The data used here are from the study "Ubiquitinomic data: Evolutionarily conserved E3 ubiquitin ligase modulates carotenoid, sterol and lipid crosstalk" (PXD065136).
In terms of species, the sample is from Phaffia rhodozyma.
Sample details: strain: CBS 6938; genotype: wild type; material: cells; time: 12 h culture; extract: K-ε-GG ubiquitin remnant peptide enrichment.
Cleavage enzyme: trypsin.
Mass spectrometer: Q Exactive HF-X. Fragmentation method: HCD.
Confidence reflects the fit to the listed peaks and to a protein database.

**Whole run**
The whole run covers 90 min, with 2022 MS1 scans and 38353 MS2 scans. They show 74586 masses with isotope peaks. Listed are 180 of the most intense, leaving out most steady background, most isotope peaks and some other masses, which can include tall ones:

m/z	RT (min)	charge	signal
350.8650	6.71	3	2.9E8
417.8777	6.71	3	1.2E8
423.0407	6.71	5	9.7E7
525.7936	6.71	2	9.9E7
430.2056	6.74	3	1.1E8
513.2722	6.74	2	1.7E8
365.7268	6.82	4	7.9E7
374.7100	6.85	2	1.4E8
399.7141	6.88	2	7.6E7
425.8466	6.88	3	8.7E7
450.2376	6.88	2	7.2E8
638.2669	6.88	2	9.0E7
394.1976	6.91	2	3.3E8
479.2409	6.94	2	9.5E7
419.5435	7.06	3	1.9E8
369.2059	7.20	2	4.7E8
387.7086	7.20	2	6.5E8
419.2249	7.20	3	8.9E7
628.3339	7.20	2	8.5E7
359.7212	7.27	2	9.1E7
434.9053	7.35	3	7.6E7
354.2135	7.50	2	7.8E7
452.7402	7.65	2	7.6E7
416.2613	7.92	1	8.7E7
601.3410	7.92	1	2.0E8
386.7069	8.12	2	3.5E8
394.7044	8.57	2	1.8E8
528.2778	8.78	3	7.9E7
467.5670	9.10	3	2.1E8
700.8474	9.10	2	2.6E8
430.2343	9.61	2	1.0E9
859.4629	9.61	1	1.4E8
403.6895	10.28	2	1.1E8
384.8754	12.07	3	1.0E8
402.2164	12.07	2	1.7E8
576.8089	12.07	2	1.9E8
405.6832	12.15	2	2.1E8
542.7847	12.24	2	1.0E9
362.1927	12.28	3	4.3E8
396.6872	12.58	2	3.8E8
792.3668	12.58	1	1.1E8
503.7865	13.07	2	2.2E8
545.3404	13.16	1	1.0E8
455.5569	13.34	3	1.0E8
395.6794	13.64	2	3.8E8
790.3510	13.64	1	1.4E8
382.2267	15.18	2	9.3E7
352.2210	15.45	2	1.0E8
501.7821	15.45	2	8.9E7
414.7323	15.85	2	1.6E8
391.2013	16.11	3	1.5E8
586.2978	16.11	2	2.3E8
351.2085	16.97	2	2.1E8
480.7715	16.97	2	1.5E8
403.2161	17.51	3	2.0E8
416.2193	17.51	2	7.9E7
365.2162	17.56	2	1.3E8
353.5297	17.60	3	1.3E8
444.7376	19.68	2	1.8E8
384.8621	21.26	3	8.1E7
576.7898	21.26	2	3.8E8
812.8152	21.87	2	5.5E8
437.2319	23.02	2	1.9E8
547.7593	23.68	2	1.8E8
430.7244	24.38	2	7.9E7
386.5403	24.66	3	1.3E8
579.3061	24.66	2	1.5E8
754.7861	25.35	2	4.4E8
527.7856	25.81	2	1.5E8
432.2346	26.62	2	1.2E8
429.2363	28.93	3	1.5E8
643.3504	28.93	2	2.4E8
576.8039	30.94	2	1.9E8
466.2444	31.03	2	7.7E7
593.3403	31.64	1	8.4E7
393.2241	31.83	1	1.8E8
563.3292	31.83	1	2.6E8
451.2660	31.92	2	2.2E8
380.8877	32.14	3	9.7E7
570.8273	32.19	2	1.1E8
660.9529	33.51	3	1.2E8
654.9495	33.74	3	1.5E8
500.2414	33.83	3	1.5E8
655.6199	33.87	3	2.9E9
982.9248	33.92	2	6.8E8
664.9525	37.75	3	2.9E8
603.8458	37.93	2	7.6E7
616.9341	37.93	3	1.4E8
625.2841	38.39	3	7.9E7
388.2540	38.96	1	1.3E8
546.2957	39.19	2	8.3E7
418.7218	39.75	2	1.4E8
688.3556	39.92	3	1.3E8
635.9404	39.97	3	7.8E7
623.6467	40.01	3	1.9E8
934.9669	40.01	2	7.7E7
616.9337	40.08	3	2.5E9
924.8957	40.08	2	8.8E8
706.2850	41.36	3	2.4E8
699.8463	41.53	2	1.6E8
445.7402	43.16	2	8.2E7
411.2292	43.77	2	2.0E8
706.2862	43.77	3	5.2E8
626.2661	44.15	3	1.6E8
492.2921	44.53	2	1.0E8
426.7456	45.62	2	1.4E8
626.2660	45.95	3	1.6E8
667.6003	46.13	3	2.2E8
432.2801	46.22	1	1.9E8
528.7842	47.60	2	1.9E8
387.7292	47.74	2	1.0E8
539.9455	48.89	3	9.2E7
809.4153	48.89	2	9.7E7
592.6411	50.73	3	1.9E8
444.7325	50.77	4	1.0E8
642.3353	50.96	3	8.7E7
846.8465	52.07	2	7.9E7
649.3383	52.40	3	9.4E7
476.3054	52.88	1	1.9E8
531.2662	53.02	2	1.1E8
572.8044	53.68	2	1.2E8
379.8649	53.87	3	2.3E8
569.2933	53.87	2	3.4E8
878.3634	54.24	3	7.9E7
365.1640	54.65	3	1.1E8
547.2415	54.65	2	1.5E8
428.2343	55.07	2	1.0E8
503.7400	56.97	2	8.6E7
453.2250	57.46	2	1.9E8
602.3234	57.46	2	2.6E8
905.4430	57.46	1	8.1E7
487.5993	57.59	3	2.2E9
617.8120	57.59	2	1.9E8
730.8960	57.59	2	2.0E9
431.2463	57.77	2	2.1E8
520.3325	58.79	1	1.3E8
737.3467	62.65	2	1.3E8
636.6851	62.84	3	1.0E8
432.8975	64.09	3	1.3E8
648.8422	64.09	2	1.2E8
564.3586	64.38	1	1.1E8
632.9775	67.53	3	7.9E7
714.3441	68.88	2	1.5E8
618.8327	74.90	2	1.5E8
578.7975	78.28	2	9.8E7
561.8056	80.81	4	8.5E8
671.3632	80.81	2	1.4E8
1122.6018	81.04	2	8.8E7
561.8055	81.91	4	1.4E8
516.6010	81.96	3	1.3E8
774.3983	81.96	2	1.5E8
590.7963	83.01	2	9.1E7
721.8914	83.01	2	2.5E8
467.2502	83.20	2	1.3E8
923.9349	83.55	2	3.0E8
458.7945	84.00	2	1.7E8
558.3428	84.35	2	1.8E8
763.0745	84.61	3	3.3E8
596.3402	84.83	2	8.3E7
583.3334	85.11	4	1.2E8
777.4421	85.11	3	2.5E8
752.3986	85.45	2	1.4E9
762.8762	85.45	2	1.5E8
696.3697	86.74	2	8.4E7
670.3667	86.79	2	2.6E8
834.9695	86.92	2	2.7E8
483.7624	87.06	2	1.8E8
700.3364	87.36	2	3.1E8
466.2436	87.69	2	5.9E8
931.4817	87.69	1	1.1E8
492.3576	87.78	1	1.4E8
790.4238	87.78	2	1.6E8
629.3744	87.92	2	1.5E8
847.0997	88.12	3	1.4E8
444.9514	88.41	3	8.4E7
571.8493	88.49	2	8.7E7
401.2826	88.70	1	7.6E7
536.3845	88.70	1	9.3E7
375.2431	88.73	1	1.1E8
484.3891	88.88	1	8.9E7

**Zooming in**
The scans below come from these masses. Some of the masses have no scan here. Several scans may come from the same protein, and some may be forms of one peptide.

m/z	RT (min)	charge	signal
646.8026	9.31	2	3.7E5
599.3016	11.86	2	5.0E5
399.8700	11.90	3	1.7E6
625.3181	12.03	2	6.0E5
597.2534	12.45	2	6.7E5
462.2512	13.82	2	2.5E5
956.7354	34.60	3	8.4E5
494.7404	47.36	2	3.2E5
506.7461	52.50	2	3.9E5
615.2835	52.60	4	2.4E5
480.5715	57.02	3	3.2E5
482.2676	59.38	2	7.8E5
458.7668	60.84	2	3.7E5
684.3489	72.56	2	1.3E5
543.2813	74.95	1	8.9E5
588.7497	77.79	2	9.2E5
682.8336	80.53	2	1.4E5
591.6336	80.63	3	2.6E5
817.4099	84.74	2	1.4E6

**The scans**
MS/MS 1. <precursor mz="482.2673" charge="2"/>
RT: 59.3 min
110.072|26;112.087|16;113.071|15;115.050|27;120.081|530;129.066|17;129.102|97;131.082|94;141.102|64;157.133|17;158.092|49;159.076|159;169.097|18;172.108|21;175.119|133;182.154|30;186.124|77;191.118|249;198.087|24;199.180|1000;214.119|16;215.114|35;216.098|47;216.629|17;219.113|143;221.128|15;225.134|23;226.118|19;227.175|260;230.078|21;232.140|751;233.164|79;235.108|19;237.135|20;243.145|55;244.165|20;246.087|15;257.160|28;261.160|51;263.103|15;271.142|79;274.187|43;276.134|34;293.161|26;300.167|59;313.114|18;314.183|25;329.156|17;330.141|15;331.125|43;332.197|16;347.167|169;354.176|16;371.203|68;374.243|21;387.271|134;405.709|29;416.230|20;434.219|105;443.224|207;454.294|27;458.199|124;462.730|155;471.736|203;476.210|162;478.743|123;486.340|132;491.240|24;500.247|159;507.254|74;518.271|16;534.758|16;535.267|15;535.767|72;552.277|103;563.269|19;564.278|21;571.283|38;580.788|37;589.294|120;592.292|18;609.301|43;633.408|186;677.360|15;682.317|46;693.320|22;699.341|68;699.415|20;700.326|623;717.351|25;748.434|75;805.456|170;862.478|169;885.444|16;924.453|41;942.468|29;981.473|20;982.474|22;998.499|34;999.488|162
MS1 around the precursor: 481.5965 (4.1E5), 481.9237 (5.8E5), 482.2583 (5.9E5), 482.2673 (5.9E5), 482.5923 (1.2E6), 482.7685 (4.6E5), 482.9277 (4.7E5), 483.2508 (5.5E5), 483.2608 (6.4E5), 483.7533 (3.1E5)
Fragment ions: 175.12 [y1 +R]; 274.19 [y2 +V]; 387.27 [y3 +L]; 486.34 [y4 +V]; 633.41 [y5 +F]; 748.43 [y6 +D]; 805.46 [y7 +G]; 862.48 [y8 +G]; 159.08 [b2 +TG]; 216.10 [b3 +G]; 331.13 [b4 +D]; 158.09 [y1-NH3]; 257.16 [y2-NH3]; 198.09 [b3-H2O]; 313.11 [b4-H2O]; 131.08 [a2]; 230.08 [internal GGD]; 112.09 [immonium R-NH3]; 120.08 [immonium F]
Candidate sequences:
1) TGGDFVLVR (prob. 0.99)
Protein: Uncharacterized protein (A0A0F7SXM4, Phaffia rhodozyma)

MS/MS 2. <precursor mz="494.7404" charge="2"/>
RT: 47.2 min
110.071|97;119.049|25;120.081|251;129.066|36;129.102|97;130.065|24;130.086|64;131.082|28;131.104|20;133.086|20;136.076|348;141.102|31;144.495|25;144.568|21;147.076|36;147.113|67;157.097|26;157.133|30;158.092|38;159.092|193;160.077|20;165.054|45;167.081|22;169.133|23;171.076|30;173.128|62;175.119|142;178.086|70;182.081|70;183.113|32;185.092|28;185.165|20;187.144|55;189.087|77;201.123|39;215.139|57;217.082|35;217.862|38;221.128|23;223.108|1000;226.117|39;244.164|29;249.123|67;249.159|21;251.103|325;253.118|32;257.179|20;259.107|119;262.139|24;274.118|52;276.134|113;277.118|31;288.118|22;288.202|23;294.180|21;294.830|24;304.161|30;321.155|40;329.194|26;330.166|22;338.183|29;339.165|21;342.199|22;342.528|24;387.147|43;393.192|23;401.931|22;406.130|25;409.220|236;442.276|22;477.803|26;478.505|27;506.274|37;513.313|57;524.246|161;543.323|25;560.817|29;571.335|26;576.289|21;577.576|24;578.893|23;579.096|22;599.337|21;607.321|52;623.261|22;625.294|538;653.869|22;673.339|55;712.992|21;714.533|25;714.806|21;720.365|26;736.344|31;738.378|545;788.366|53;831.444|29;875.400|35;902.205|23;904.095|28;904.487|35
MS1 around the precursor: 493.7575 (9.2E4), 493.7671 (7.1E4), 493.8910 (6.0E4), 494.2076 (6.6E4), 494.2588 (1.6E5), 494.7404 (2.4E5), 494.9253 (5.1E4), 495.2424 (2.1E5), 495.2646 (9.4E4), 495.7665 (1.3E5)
Fragment ions: 175.12 [y1 +R]; 338.18 [y2 +Y]; 409.22 [y3 +A]; 524.25 [y4 +D]; 625.29 [y5 +T]; 738.38 [y6 +I]; 251.10 [b2 +SY]; 158.09 [y1-NH3]; 321.16 [y2-NH3]; 720.37 [y6-H2O]; 223.11 [a2]; 187.14 [internal IT-CO]; 189.09 [internal TD-CO]; 215.14 [internal IT]; 217.08 [internal TD]; 288.12 [internal TDA]; 330.17 [internal ITD]; 136.08 [immonium Y]
Candidate sequences:
1) SYITDAYR (prob. 0.99)
Protein: Uncharacterized protein (A0A0F7SXM4, Phaffia rhodozyma)

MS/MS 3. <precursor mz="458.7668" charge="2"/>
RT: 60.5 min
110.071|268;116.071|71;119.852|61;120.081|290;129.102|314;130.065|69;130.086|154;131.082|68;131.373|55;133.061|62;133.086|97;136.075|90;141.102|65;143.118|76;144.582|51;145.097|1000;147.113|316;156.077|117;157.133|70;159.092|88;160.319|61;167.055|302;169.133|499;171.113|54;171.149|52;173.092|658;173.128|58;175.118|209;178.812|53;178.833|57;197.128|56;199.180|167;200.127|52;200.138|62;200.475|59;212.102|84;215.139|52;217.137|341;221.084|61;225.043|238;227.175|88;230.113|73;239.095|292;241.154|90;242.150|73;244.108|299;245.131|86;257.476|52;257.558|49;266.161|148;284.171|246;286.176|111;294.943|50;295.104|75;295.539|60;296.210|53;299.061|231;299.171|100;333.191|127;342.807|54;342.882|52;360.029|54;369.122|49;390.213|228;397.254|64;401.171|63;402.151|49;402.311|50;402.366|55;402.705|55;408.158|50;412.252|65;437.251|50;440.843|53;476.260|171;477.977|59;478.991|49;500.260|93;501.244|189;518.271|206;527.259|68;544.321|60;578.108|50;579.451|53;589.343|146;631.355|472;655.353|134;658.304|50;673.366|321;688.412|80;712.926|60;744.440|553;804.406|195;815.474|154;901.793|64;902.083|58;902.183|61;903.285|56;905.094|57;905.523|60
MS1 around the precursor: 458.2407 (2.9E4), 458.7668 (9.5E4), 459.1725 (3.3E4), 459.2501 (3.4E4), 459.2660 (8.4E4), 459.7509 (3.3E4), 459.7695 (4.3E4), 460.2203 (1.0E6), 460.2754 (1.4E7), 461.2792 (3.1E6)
Fragment ions: 147.11 [y1 +K]; 333.19 [y2 +W]; 390.21 [y3 +G]; 518.27 [y4 +Q]; 631.36 [y5 +I]; 744.44 [y6 +L]; 815.47 [y7 +A]; 173.09 [b2 +TA]; 286.18 [b3 +L]; 129.10 [y1-H2O]; 130.09 [y1-NH3]; 500.26 [y4-H2O]; 501.24 [y4-NH3]; 145.10 [a2]; 299.17 [internal IQG]; 412.25 [internal LIQG]; 159.09 [immonium W]
Candidate sequences:
1) TALIQGWK (prob. 0.99)
Protein: Uncharacterized protein (A0A0F7SVW5, Phaffia rhodozyma)

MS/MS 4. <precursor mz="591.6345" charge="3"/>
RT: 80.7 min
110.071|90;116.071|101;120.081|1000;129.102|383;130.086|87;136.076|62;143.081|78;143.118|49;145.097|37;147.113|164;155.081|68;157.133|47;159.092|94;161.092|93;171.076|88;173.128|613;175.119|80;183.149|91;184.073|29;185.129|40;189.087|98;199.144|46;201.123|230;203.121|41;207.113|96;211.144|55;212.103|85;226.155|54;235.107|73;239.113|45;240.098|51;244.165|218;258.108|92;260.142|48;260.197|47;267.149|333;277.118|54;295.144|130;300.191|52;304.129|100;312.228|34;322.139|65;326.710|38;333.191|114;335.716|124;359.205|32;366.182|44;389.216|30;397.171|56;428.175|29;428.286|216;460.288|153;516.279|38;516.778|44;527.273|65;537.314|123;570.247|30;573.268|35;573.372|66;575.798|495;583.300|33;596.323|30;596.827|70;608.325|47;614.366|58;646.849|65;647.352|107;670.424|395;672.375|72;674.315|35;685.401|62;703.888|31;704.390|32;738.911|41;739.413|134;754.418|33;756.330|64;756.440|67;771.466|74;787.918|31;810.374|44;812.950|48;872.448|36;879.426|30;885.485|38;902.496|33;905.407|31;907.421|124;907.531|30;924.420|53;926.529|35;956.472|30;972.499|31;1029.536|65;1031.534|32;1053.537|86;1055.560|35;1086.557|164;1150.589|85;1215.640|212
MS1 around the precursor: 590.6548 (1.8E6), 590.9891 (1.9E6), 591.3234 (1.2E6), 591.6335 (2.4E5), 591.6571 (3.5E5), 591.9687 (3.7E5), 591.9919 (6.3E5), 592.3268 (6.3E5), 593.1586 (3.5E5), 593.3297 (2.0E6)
Fragment ions: 147.11 [y1 +K]; 244.17 [y2 +P]; 754.42 [y6]; 1053.54 [y9 +PSD]; 527.27 [y9^2+]; 1150.59 [y10 +P]; 575.80 [y10^2+]; 189.09 [b2 +ST]; 129.10 [y1-H2O]; 130.09 [y1-NH3]; 226.16 [y2-H2O]; 171.08 [b2-H2O]; 258.11 [b3-H2O]; 161.09 [a2]; 304.13 [internal SFS-H2O]; 322.14 [internal SFS]; 397.17 [internal PPSD]; 110.07 [immonium H]; 120.08 [immonium F]; 136.08 [immonium Y]
Candidate sequences:
1) STSFSLPPSDYPHLPK (prob. 0.85)
Protein: Protein phosphatase inhibitor 2 (IPP-2) (A0A0F7SVJ8, Phaffia rhodozyma)

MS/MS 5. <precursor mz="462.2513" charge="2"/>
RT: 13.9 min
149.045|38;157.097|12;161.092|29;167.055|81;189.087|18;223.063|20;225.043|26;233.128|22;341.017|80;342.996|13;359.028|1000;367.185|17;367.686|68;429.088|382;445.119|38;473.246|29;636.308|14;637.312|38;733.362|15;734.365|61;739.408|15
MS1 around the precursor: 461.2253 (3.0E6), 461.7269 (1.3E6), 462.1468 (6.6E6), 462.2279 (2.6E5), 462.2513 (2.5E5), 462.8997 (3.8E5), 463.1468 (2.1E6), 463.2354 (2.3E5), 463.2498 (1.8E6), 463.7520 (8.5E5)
Fragment ions: 739.41 [y7]; 157.10 [a2]
Candidate sequences:
1) SPPPPSSVR (prob. 0.50)
Protein: Uncharacterized protein (A0A0F7SXM4, Phaffia rhodozyma), if the peptide is right

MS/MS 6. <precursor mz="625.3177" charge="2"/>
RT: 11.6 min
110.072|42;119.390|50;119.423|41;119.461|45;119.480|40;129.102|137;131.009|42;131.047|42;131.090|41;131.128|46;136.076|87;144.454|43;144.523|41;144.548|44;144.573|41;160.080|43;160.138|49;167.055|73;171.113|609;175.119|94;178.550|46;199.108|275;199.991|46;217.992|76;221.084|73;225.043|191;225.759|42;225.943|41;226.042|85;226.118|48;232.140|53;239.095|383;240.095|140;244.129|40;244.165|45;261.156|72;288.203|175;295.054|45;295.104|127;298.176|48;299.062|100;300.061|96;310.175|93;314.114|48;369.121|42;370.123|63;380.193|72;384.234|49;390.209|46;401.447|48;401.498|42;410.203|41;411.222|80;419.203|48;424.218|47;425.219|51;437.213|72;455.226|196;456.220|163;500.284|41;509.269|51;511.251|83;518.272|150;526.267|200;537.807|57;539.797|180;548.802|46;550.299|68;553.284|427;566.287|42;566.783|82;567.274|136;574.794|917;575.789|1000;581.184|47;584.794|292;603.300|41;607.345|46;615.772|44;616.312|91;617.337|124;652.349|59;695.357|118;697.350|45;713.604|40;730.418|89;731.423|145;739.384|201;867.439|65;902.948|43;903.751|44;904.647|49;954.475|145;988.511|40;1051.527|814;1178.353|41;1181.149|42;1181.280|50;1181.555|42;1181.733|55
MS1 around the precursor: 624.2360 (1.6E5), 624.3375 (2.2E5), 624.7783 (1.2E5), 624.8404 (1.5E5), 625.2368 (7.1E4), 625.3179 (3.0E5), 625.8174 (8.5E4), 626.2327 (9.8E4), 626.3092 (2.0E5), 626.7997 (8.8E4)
Fragment ions: 175.12 [y1 +R]; 232.14 [y2 +G]; 553.28 [y5 +PSH]; 652.35 [y6 +V]; 739.38 [y7 +S]; 867.44 [y8 +Q]; 954.48 [y9 +S]; 1051.53 [y10 +P]; 526.27 [y10^2+]; 574.79 [y11^2+ +P]; 199.11 [b2 +TP]; 511.25 [b5 +PSQ]; 697.35 [b7 +SV]; 425.22 [y8-H2O^2+]; 171.11 [a2]; 616.31 [precursor-H2O^2+]; 410.20 [internal PPSQ]; 110.07 [immonium H]
Candidate sequences:
1) TPPSQSVPSHGR (prob. 0.99)
Protein: Uncharacterized protein (A0A0F7SXM4, Phaffia rhodozyma)

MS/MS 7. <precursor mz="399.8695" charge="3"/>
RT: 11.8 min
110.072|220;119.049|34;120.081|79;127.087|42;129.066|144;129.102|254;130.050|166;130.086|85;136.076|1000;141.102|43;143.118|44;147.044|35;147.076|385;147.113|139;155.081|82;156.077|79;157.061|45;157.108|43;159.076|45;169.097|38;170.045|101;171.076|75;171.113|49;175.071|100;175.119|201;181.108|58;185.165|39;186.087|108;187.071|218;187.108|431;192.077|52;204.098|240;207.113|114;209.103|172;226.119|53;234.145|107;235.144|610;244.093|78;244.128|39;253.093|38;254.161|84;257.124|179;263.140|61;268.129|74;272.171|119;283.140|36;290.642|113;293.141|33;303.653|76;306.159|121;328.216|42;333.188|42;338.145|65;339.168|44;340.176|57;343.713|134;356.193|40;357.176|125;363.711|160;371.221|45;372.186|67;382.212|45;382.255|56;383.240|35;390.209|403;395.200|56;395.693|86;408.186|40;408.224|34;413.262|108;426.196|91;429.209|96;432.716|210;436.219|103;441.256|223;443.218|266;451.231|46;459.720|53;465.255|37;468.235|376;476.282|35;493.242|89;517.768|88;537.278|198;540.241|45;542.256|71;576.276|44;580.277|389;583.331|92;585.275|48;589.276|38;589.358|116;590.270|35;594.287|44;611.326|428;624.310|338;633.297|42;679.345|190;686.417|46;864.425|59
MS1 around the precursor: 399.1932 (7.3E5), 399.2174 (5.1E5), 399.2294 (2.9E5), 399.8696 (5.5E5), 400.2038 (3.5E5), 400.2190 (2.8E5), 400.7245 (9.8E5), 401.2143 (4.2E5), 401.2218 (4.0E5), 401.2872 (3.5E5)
Fragment ions: 175.12 [y1 +R]; 306.16 [y2 +M]; 443.22 [y3 +H]; 580.28 [y4 +H]; 290.64 [y4^2+]; 679.35 [y5 +V]; 340.18 [y5^2+]; 864.43 [y7 +GQ]; 432.72 [y7^2+]; 468.24 [y8^2+ +A]; 517.77 [y9^2+ +V]; 263.14 [b2 +YV]; 157.11 [y1-H2O]; 426.20 [y3-NH3]; 395.69 [y6-NH3^2+]; 459.72 [y8-NH3^2+]; 235.14 [a2]; 257.12 [internal AGQ]; 356.19 [internal VAGQ]; 110.07 [immonium H]; 136.08 [immonium Y]
Candidate sequences:
1) YVAGQVHHMR (prob. 0.99)
Protein: C-8 sterol isomerase (A0A0F7SRL8, Phaffia rhodozyma)

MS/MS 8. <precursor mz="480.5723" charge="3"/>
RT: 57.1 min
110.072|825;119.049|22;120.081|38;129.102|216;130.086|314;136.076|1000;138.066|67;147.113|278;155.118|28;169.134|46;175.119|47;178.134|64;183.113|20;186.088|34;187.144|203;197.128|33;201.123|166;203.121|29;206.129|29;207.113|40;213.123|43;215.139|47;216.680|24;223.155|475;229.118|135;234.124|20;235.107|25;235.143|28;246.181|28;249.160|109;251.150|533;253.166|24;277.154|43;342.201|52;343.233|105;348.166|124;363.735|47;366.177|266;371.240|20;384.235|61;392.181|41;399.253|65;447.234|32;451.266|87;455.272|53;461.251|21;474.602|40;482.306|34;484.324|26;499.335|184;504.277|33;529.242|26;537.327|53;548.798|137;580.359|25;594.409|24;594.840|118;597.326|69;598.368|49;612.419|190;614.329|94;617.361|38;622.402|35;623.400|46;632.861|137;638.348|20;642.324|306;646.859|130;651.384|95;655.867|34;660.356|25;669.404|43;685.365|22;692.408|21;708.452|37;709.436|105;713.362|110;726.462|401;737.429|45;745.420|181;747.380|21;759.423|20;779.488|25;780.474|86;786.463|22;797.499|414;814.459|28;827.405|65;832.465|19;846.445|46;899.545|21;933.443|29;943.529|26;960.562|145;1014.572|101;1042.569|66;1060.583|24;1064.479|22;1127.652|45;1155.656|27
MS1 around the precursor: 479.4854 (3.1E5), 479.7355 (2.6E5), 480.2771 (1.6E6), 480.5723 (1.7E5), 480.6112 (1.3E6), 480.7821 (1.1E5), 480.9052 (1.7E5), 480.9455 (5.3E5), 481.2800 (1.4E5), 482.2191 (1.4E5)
Fragment ions: 147.11 [y1 +K]; 447.23 [y4 +GGW]; 933.44 [y7 +EK[+114.0429]D]; 1064.48 [y8 +M]; 277.15 [b2 +LY]; 129.10 [y1-H2O]; 130.09 [y1-NH3]; 249.16 [a2]; 136.08 [immonium Y]
Candidate sequences:
1) LYVMEK[+114.0429]DGGWK (prob. 0.45)
Protein: Ran-binding protein RANBP1 and related RanBD domain proteins (A0A0F7SS73, Phaffia rhodozyma), if the peptide is right
Likely co-fragmented peptide: HLDLYANIRPVK, charge 3, m/z 480.28; its peaks: 246.18 [y2]; 251.15 [b2]; 343.23 [y3]; 366.18 [b3]; 499.34 [y4]; 612.42 [y5]; 642.32 [b5]; 713.36 [b6]; 726.46 [y6]; 797.50 [y7]; 827.41 [b7]; 960.56 [y8]

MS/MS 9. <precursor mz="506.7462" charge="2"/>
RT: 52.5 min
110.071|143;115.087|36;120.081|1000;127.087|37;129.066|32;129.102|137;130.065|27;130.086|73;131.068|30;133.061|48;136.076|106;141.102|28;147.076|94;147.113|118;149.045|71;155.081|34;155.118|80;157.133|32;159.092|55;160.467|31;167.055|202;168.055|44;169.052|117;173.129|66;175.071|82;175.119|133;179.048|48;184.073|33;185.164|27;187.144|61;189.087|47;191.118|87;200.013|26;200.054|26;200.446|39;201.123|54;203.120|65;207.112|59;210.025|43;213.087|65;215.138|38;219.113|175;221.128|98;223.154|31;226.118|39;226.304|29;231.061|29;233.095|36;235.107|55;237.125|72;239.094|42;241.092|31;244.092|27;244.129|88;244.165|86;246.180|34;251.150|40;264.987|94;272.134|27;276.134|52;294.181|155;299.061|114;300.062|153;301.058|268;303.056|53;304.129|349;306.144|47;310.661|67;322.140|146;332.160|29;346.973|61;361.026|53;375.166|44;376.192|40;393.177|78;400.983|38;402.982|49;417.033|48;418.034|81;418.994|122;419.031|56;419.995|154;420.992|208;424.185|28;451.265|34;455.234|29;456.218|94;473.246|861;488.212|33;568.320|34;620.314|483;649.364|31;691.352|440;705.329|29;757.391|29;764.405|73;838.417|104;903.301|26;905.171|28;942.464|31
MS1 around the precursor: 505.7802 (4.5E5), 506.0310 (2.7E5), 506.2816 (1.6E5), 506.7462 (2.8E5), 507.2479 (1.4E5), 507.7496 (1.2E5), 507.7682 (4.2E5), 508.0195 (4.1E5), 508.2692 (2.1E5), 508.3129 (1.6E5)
Fragment ions: 175.12 [y1 +R]; 376.19 [y3 +SN]; 473.25 [y4 +P]; 237.13 [y4^2+]; 620.31 [y5 +F]; 310.66 [y5^2+]; 691.35 [y6 +A]; 838.42 [y7 +F]; 175.07 [b2 +SS]; 322.14 [b3 +F]; 393.18 [b4 +A]; 272.13 [y2-NH3]; 455.23 [y4-H2O]; 456.22 [y4-NH3]; 304.13 [b3-H2O]; 375.17 [b4-H2O]; 147.08 [a2]; 191.12 [internal FA-CO]; 207.11 [internal SF-CO]; 219.11 [internal FA]; 235.11 [internal SF]; 306.14 [internal SFA]; 332.16 [internal FPS]; 120.08 [immonium F]
Candidate sequences:
1) SSFAFPSNR (prob. 0.99)
Protein: Uncharacterized protein (A0A0F7SXM4, Phaffia rhodozyma)

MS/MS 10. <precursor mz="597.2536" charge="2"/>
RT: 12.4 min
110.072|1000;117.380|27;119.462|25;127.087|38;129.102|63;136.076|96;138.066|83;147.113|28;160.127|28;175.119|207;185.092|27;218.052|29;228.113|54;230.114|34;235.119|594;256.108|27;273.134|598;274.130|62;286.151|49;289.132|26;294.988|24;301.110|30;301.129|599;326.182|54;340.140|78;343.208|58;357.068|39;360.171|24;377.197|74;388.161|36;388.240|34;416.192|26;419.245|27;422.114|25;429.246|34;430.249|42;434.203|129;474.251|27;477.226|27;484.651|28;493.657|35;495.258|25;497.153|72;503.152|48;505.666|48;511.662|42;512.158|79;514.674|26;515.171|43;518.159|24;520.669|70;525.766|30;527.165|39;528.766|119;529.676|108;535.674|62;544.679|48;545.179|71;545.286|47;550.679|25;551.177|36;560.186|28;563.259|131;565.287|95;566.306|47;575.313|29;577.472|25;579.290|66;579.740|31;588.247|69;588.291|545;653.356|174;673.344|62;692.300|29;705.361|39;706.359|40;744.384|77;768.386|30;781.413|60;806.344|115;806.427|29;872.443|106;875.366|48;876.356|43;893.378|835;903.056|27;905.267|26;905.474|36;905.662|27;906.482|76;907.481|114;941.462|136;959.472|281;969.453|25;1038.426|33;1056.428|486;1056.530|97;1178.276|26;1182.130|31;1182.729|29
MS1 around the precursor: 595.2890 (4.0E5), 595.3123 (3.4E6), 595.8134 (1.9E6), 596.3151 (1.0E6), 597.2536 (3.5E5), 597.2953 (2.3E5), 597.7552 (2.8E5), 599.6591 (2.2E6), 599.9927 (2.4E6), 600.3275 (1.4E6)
Fragment ions: 175.12 [y1 +R]; 377.20 [y3 +AM]; 563.26 [y5 +GE]; 692.30 [y6 +E]; 806.34 [y7 +N]; 893.38 [y8 +S]; 301.13 [b2 +HY]; 388.16 [b3 +S]; 289.13 [y2-NH3]; 875.37 [y8-H2O]; 876.36 [y8-NH3]; 1038.43 [y9-H2O]; 273.13 [a2]; 360.17 [a3]; 588.25 [precursor-H2O^2+]; 110.07 [immonium H]; 136.08 [immonium Y]
Candidate sequences:
1) HYSNEGEAMR (prob. 0.99)
Protein: Protein phosphatase inhibitor 2 (IPP-2) (A0A0F7SVJ8, Phaffia rhodozyma)
Likely co-fragmented peptide: HPSQAQAMPAR, charge 2, m/z 597.30; its peaks: 235.12 [b2]; 343.21 [y3]; 474.25 [y4]; 545.29 [y5]; 673.34 [y6]; 744.38 [y7]; 872.44 [y8]; 959.47 [y9]; 1056.53 [y10]

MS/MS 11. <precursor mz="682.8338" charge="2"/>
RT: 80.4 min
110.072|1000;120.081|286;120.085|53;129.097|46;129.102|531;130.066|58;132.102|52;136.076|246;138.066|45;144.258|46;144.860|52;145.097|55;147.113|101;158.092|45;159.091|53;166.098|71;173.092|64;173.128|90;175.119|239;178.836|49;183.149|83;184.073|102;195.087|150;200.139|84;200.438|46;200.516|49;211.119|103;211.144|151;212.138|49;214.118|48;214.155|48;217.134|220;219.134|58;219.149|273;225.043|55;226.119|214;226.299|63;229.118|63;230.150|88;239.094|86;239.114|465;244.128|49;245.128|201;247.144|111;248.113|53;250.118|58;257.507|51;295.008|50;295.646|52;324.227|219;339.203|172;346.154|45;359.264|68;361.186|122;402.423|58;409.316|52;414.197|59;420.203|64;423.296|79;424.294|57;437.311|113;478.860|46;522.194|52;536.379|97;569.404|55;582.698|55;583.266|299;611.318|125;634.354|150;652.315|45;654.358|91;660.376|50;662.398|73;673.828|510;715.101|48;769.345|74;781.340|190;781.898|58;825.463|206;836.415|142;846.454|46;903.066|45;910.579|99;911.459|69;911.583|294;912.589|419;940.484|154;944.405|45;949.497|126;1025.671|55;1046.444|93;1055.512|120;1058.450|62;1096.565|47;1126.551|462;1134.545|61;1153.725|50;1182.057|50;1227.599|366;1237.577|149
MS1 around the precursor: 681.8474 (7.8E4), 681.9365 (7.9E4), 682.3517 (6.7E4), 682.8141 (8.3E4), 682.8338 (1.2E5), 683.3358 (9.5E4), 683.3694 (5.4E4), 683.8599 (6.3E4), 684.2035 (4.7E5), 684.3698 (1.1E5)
Fragment ions: 175.12 [y1 +R]; 662.40 [y5]; 825.46 [y6 +Y]; 940.48 [y7 +D]; 1055.51 [y8 +D]; 1126.55 [y9 +A]; 1227.60 [y10 +T]; 239.11 [b2 +HT]; 158.09 [y1-NH3]; 522.19 [b5-H2O]; 211.12 [a2]; 673.83 [precursor-H2O^2+]; 110.07 [immonium H]; 120.08 [immonium F]; 136.08 [immonium Y]
Candidate sequences:
1) HTADDYFNILR (prob. 0.99)
Protein: C-8 sterol isomerase (A0A0F7SRL8, Phaffia rhodozyma)
Likely co-fragmented peptide: TAPFLSDPTFAAK, charge 2, m/z 683.36; its peaks: 147.11 [y1]; 173.09 [b2]; 634.35 [y6]; 836.42 [y8]; 949.50 [y9]; 1096.57 [y10]

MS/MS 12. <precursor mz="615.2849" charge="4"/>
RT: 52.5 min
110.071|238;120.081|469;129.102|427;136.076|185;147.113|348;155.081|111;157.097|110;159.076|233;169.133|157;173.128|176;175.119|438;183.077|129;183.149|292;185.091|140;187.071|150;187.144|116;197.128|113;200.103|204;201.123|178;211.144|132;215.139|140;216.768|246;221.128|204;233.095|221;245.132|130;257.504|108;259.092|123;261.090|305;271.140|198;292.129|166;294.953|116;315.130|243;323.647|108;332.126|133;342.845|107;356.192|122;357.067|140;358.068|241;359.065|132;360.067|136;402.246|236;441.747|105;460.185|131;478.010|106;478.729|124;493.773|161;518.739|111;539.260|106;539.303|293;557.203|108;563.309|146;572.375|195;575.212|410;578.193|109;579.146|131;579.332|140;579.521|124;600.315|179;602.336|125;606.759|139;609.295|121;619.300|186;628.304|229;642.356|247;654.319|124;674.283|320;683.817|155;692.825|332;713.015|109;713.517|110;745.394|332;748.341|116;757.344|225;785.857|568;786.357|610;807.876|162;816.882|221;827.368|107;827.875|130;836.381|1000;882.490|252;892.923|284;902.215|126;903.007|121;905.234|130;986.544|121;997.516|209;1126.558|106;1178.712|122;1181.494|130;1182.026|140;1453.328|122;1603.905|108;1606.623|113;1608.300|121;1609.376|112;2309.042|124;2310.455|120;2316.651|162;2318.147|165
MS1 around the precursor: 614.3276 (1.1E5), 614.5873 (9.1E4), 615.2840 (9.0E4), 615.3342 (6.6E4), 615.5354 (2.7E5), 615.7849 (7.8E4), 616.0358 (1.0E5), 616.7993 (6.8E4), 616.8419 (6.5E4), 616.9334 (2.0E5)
Fragment ions: 175.12 [y1 +R]; 402.25 [y3 +QV]; 539.30 [y4 +H]; 882.49 [y6 +TK[+114.0429]]; 441.75 [y6^2+]; 997.52 [y7 +D]; 1126.56 [y8 +E]; 628.30 [y9^2+ +E]; 692.83 [y10^2+ +E]; 757.34 [y11^2+ +E]; 785.86 [y12^2+ +G]; 836.38 [y13^2+ +T]; 892.92 [y14^2+ +I]; 261.09 [b2 +ME]; 332.13 [b3 +A]; 460.19 [b4 +Q]; 575.21 [b5 +D]; 674.28 [b6 +V]; 619.30 [y9-H2O^2+]; 683.82 [y10-H2O^2+]; 748.34 [y11-H2O^2+]; 827.37 [y13-H2O^2+]; 827.88 [y13-NH3^2+]; 2309.04 [y19-H2O]; 557.20 [b5-H2O]; 233.10 [a2]; 315.13 [internal AQD]; 110.07 [immonium H]; 786.36 [y12^2+ isotope]
Candidate sequences:
1) MEAQDVITGEEEEDTK[+114.0429]HQVR (prob. 0.99)
Protein: Ran-binding protein RANBP1 and related RanBD domain proteins (A0A0F7SS73, Phaffia rhodozyma)

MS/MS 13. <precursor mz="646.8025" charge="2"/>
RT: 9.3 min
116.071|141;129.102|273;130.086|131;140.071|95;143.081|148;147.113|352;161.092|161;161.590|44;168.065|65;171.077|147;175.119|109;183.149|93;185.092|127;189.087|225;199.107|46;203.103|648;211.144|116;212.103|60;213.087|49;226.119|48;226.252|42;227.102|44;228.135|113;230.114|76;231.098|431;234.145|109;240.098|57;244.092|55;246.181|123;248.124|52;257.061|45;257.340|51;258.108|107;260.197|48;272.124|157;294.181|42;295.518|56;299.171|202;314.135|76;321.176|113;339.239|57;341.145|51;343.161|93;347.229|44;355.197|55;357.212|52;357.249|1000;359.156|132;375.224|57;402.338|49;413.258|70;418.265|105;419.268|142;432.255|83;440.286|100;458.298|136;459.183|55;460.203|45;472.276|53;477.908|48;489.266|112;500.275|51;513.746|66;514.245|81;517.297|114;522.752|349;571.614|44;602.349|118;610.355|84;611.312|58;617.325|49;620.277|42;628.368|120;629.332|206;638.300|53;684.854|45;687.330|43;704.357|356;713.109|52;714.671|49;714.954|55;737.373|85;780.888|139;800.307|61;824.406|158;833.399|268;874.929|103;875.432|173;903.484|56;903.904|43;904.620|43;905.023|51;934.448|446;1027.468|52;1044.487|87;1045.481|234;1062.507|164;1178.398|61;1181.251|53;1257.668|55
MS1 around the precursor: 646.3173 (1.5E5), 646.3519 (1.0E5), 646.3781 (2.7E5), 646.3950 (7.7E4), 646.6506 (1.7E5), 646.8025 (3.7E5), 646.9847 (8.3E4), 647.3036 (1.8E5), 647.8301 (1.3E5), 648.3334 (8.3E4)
Fragment ions: 147.11 [y1 +K]; 246.18 [y2 +V]; 375.22 [y3 +E]; 489.27 [y4 +N]; 617.33 [y5 +Q]; 704.36 [y6 +S]; 833.40 [y7 +E]; 934.45 [y8 +T]; 1062.51 [y9 +Q]; 231.10 [b2 +TE]; 359.16 [b3 +Q]; 460.20 [b4 +T]; 129.10 [y1-H2O]; 130.09 [y1-NH3]; 357.21 [y3-H2O]; 687.33 [y6-NH3]; 1044.49 [y9-H2O]; 1045.48 [y9-NH3]; 522.75 [y9-H2O^2+]; 213.09 [b2-H2O]; 341.15 [b3-H2O]; 203.10 [a2]; 343.16 [internal NEV]; 459.18 [internal ESQN]
Candidate sequences:
1) TEQTESQNEVK (prob. 0.99)
Protein: Ran-binding protein RANBP1 and related RanBD domain proteins (A0A0F7SS73, Phaffia rhodozyma)

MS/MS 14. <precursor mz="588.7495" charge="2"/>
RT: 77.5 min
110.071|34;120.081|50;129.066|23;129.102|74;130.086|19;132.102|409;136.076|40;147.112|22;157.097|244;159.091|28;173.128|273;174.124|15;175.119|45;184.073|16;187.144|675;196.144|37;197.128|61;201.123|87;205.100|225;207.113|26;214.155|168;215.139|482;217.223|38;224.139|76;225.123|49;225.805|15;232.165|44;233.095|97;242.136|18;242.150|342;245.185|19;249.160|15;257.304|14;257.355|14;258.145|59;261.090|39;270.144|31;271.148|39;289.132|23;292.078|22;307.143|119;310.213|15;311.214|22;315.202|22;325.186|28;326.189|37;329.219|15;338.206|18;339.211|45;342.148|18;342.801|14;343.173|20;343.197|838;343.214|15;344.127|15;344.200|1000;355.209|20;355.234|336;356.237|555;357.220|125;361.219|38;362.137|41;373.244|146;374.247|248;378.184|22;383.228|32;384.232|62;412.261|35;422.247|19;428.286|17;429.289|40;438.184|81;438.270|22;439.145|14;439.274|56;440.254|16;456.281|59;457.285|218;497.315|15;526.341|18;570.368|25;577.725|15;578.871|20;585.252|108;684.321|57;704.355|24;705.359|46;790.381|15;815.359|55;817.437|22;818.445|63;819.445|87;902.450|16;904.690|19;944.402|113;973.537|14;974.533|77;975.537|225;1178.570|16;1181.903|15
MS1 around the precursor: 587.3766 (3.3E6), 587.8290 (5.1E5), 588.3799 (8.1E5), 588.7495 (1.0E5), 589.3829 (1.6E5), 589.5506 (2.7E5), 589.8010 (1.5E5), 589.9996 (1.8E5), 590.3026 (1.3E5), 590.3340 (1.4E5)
Fragment ions: 147.11 [y1 +K]; 307.14 [y2 +C[+57.0215]]; 438.18 [y3 +M]; 585.25 [y4 +F]; 684.32 [y5 +V]; 815.36 [y6 +M]; 944.40 [y7 +E]; 233.10 [b2 +TM]; 362.14 [b3 +E]; 129.10 [y1-H2O]; 130.09 [y1-NH3]; 289.13 [y2-H2O]; 344.13 [b3-H2O]; 205.10 [a2]; 120.08 [immonium F]
Candidate sequences:
1) TMEMVFMC[+57.0215]K (prob. 0.90)
Protein: Zinc finger protein (A0A0F7SIG2, Phaffia rhodozyma)
Likely co-fragmented peptide: TVGVLDLDSVR, charge 2, m/z 587.33; its peaks: 175.12 [y1]; 201.12 [b2]; 258.15 [b3]; 361.22 [y3]; 704.36 [y6]; 817.44 [y7]

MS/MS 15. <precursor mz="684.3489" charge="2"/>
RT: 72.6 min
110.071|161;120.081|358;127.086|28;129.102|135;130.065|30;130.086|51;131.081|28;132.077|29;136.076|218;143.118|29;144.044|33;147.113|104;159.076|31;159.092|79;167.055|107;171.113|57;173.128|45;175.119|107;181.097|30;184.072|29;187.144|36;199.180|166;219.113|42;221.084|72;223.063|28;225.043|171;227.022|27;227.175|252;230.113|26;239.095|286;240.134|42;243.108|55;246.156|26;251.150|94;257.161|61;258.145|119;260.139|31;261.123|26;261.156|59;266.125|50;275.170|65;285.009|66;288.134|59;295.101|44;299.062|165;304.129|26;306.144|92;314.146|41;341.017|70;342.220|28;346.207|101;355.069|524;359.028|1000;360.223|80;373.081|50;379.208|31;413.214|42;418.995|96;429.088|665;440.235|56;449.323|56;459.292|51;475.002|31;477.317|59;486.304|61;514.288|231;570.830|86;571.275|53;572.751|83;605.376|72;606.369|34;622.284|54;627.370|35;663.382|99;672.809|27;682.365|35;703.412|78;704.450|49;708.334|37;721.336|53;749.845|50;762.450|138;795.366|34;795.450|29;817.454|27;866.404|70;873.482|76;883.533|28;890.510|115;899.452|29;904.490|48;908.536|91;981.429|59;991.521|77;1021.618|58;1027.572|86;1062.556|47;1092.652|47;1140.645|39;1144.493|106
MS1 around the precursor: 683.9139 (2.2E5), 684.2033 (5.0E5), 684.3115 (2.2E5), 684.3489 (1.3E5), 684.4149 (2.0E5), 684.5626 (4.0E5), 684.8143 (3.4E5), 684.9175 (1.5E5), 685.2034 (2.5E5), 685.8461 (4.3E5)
Fragment ions: 147.11 [y1 +K]; 261.16 [y3 +GG]; 360.22 [y4 +V]; 459.29 [y5 +V]; 703.41 [y7 +PF]; 817.45 [y8 +N]; 904.49 [y9 +S]; 991.52 [y10 +S]; 1062.56 [y11 +A]; 159.08 [b2 +SA]; 306.14 [b3 +F]; 129.10 [y1-H2O]; 130.09 [y1-NH3]; 288.13 [b3-H2O]; 131.08 [a2]; 120.08 [immonium F]
Candidate sequences:
1) SAFASSNPFVVGGK (prob. 0.90)
Protein: Ran-binding protein RANBP1 and related RanBD domain proteins (A0A0F7SS73, Phaffia rhodozyma)

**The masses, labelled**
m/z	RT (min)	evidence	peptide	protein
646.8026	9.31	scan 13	TEQTESQNEVK	Ran-binding protein RANBP1 and related RanBD domain proteins (A0A0F7SS73)
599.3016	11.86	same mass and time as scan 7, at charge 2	YVAGQVHHMR	C-8 sterol isomerase (A0A0F7SRL8)
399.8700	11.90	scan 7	YVAGQVHHMR	C-8 sterol isomerase (A0A0F7SRL8)
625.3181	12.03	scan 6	TPPSQSVPSHGR	Uncharacterized protein (A0A0F7SXM4)
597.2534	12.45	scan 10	HYSNEGEAMR	Protein phosphatase inhibitor 2 (IPP-2) (A0A0F7SVJ8)
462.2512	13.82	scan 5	SPPPPSSVR (uncertain)	Uncharacterized protein (A0A0F7SXM4), if the peptide is right
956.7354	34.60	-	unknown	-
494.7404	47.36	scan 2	SYITDAYR	Uncharacterized protein (A0A0F7SXM4)
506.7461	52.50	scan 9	SSFAFPSNR	Uncharacterized protein (A0A0F7SXM4)
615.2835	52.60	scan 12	MEAQDVITGEEEEDTK[+114.0429]HQVR	Ran-binding protein RANBP1 and related RanBD domain proteins (A0A0F7SS73)
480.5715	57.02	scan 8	LYVMEK[+114.0429]DGGWK (only a guess)	Ran-binding protein RANBP1 and related RanBD domain proteins (A0A0F7SS73), if the peptide is right
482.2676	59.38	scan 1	TGGDFVLVR	Uncharacterized protein (A0A0F7SXM4)
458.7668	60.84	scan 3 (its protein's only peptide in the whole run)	TALIQGWK	Uncharacterized protein (A0A0F7SVW5) (rests on one peptide)
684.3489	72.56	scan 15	SAFASSNPFVVGGK	Ran-binding protein RANBP1 and related RanBD domain proteins (A0A0F7SS73)
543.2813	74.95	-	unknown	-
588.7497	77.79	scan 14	TMEMVFMC[+57.0215]K	Zinc finger protein (A0A0F7SIG2)
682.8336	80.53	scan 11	HTADDYFNILR	C-8 sterol isomerase (A0A0F7SRL8)
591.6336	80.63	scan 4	STSFSLPPSDYPHLPK	Protein phosphatase inhibitor 2 (IPP-2) (A0A0F7SVJ8)
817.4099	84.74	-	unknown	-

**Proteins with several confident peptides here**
- Scans 1, 2, 6 and 9: 4 peptides of Uncharacterized protein (A0A0F7SXM4, Phaffia rhodozyma). These scans cover residues 37-48, 131-139, 277-285 and 368-375 of its 494 residues. Scan 5 may belong here too.
- Scans 4 and 10: 2 peptides of Protein phosphatase inhibitor 2 (IPP-2) (A0A0F7SVJ8, Phaffia rhodozyma). These scans cover residues 168-183 and 218-227 of its 284 residues.
- Scans 7 and 11: 2 peptides of C-8 sterol isomerase (A0A0F7SRL8, Phaffia rhodozyma). These scans cover residues 132-142 and 158-167 of its 230 residues.
- Scans 12, 13 and 15: 3 peptides of Ran-binding protein RANBP1 and related RanBD domain proteins (A0A0F7SS73, Phaffia rhodozyma). These scans cover residues 241-254, 321-340 and 487-497 of its 503 residues. Scan 8 may belong here too.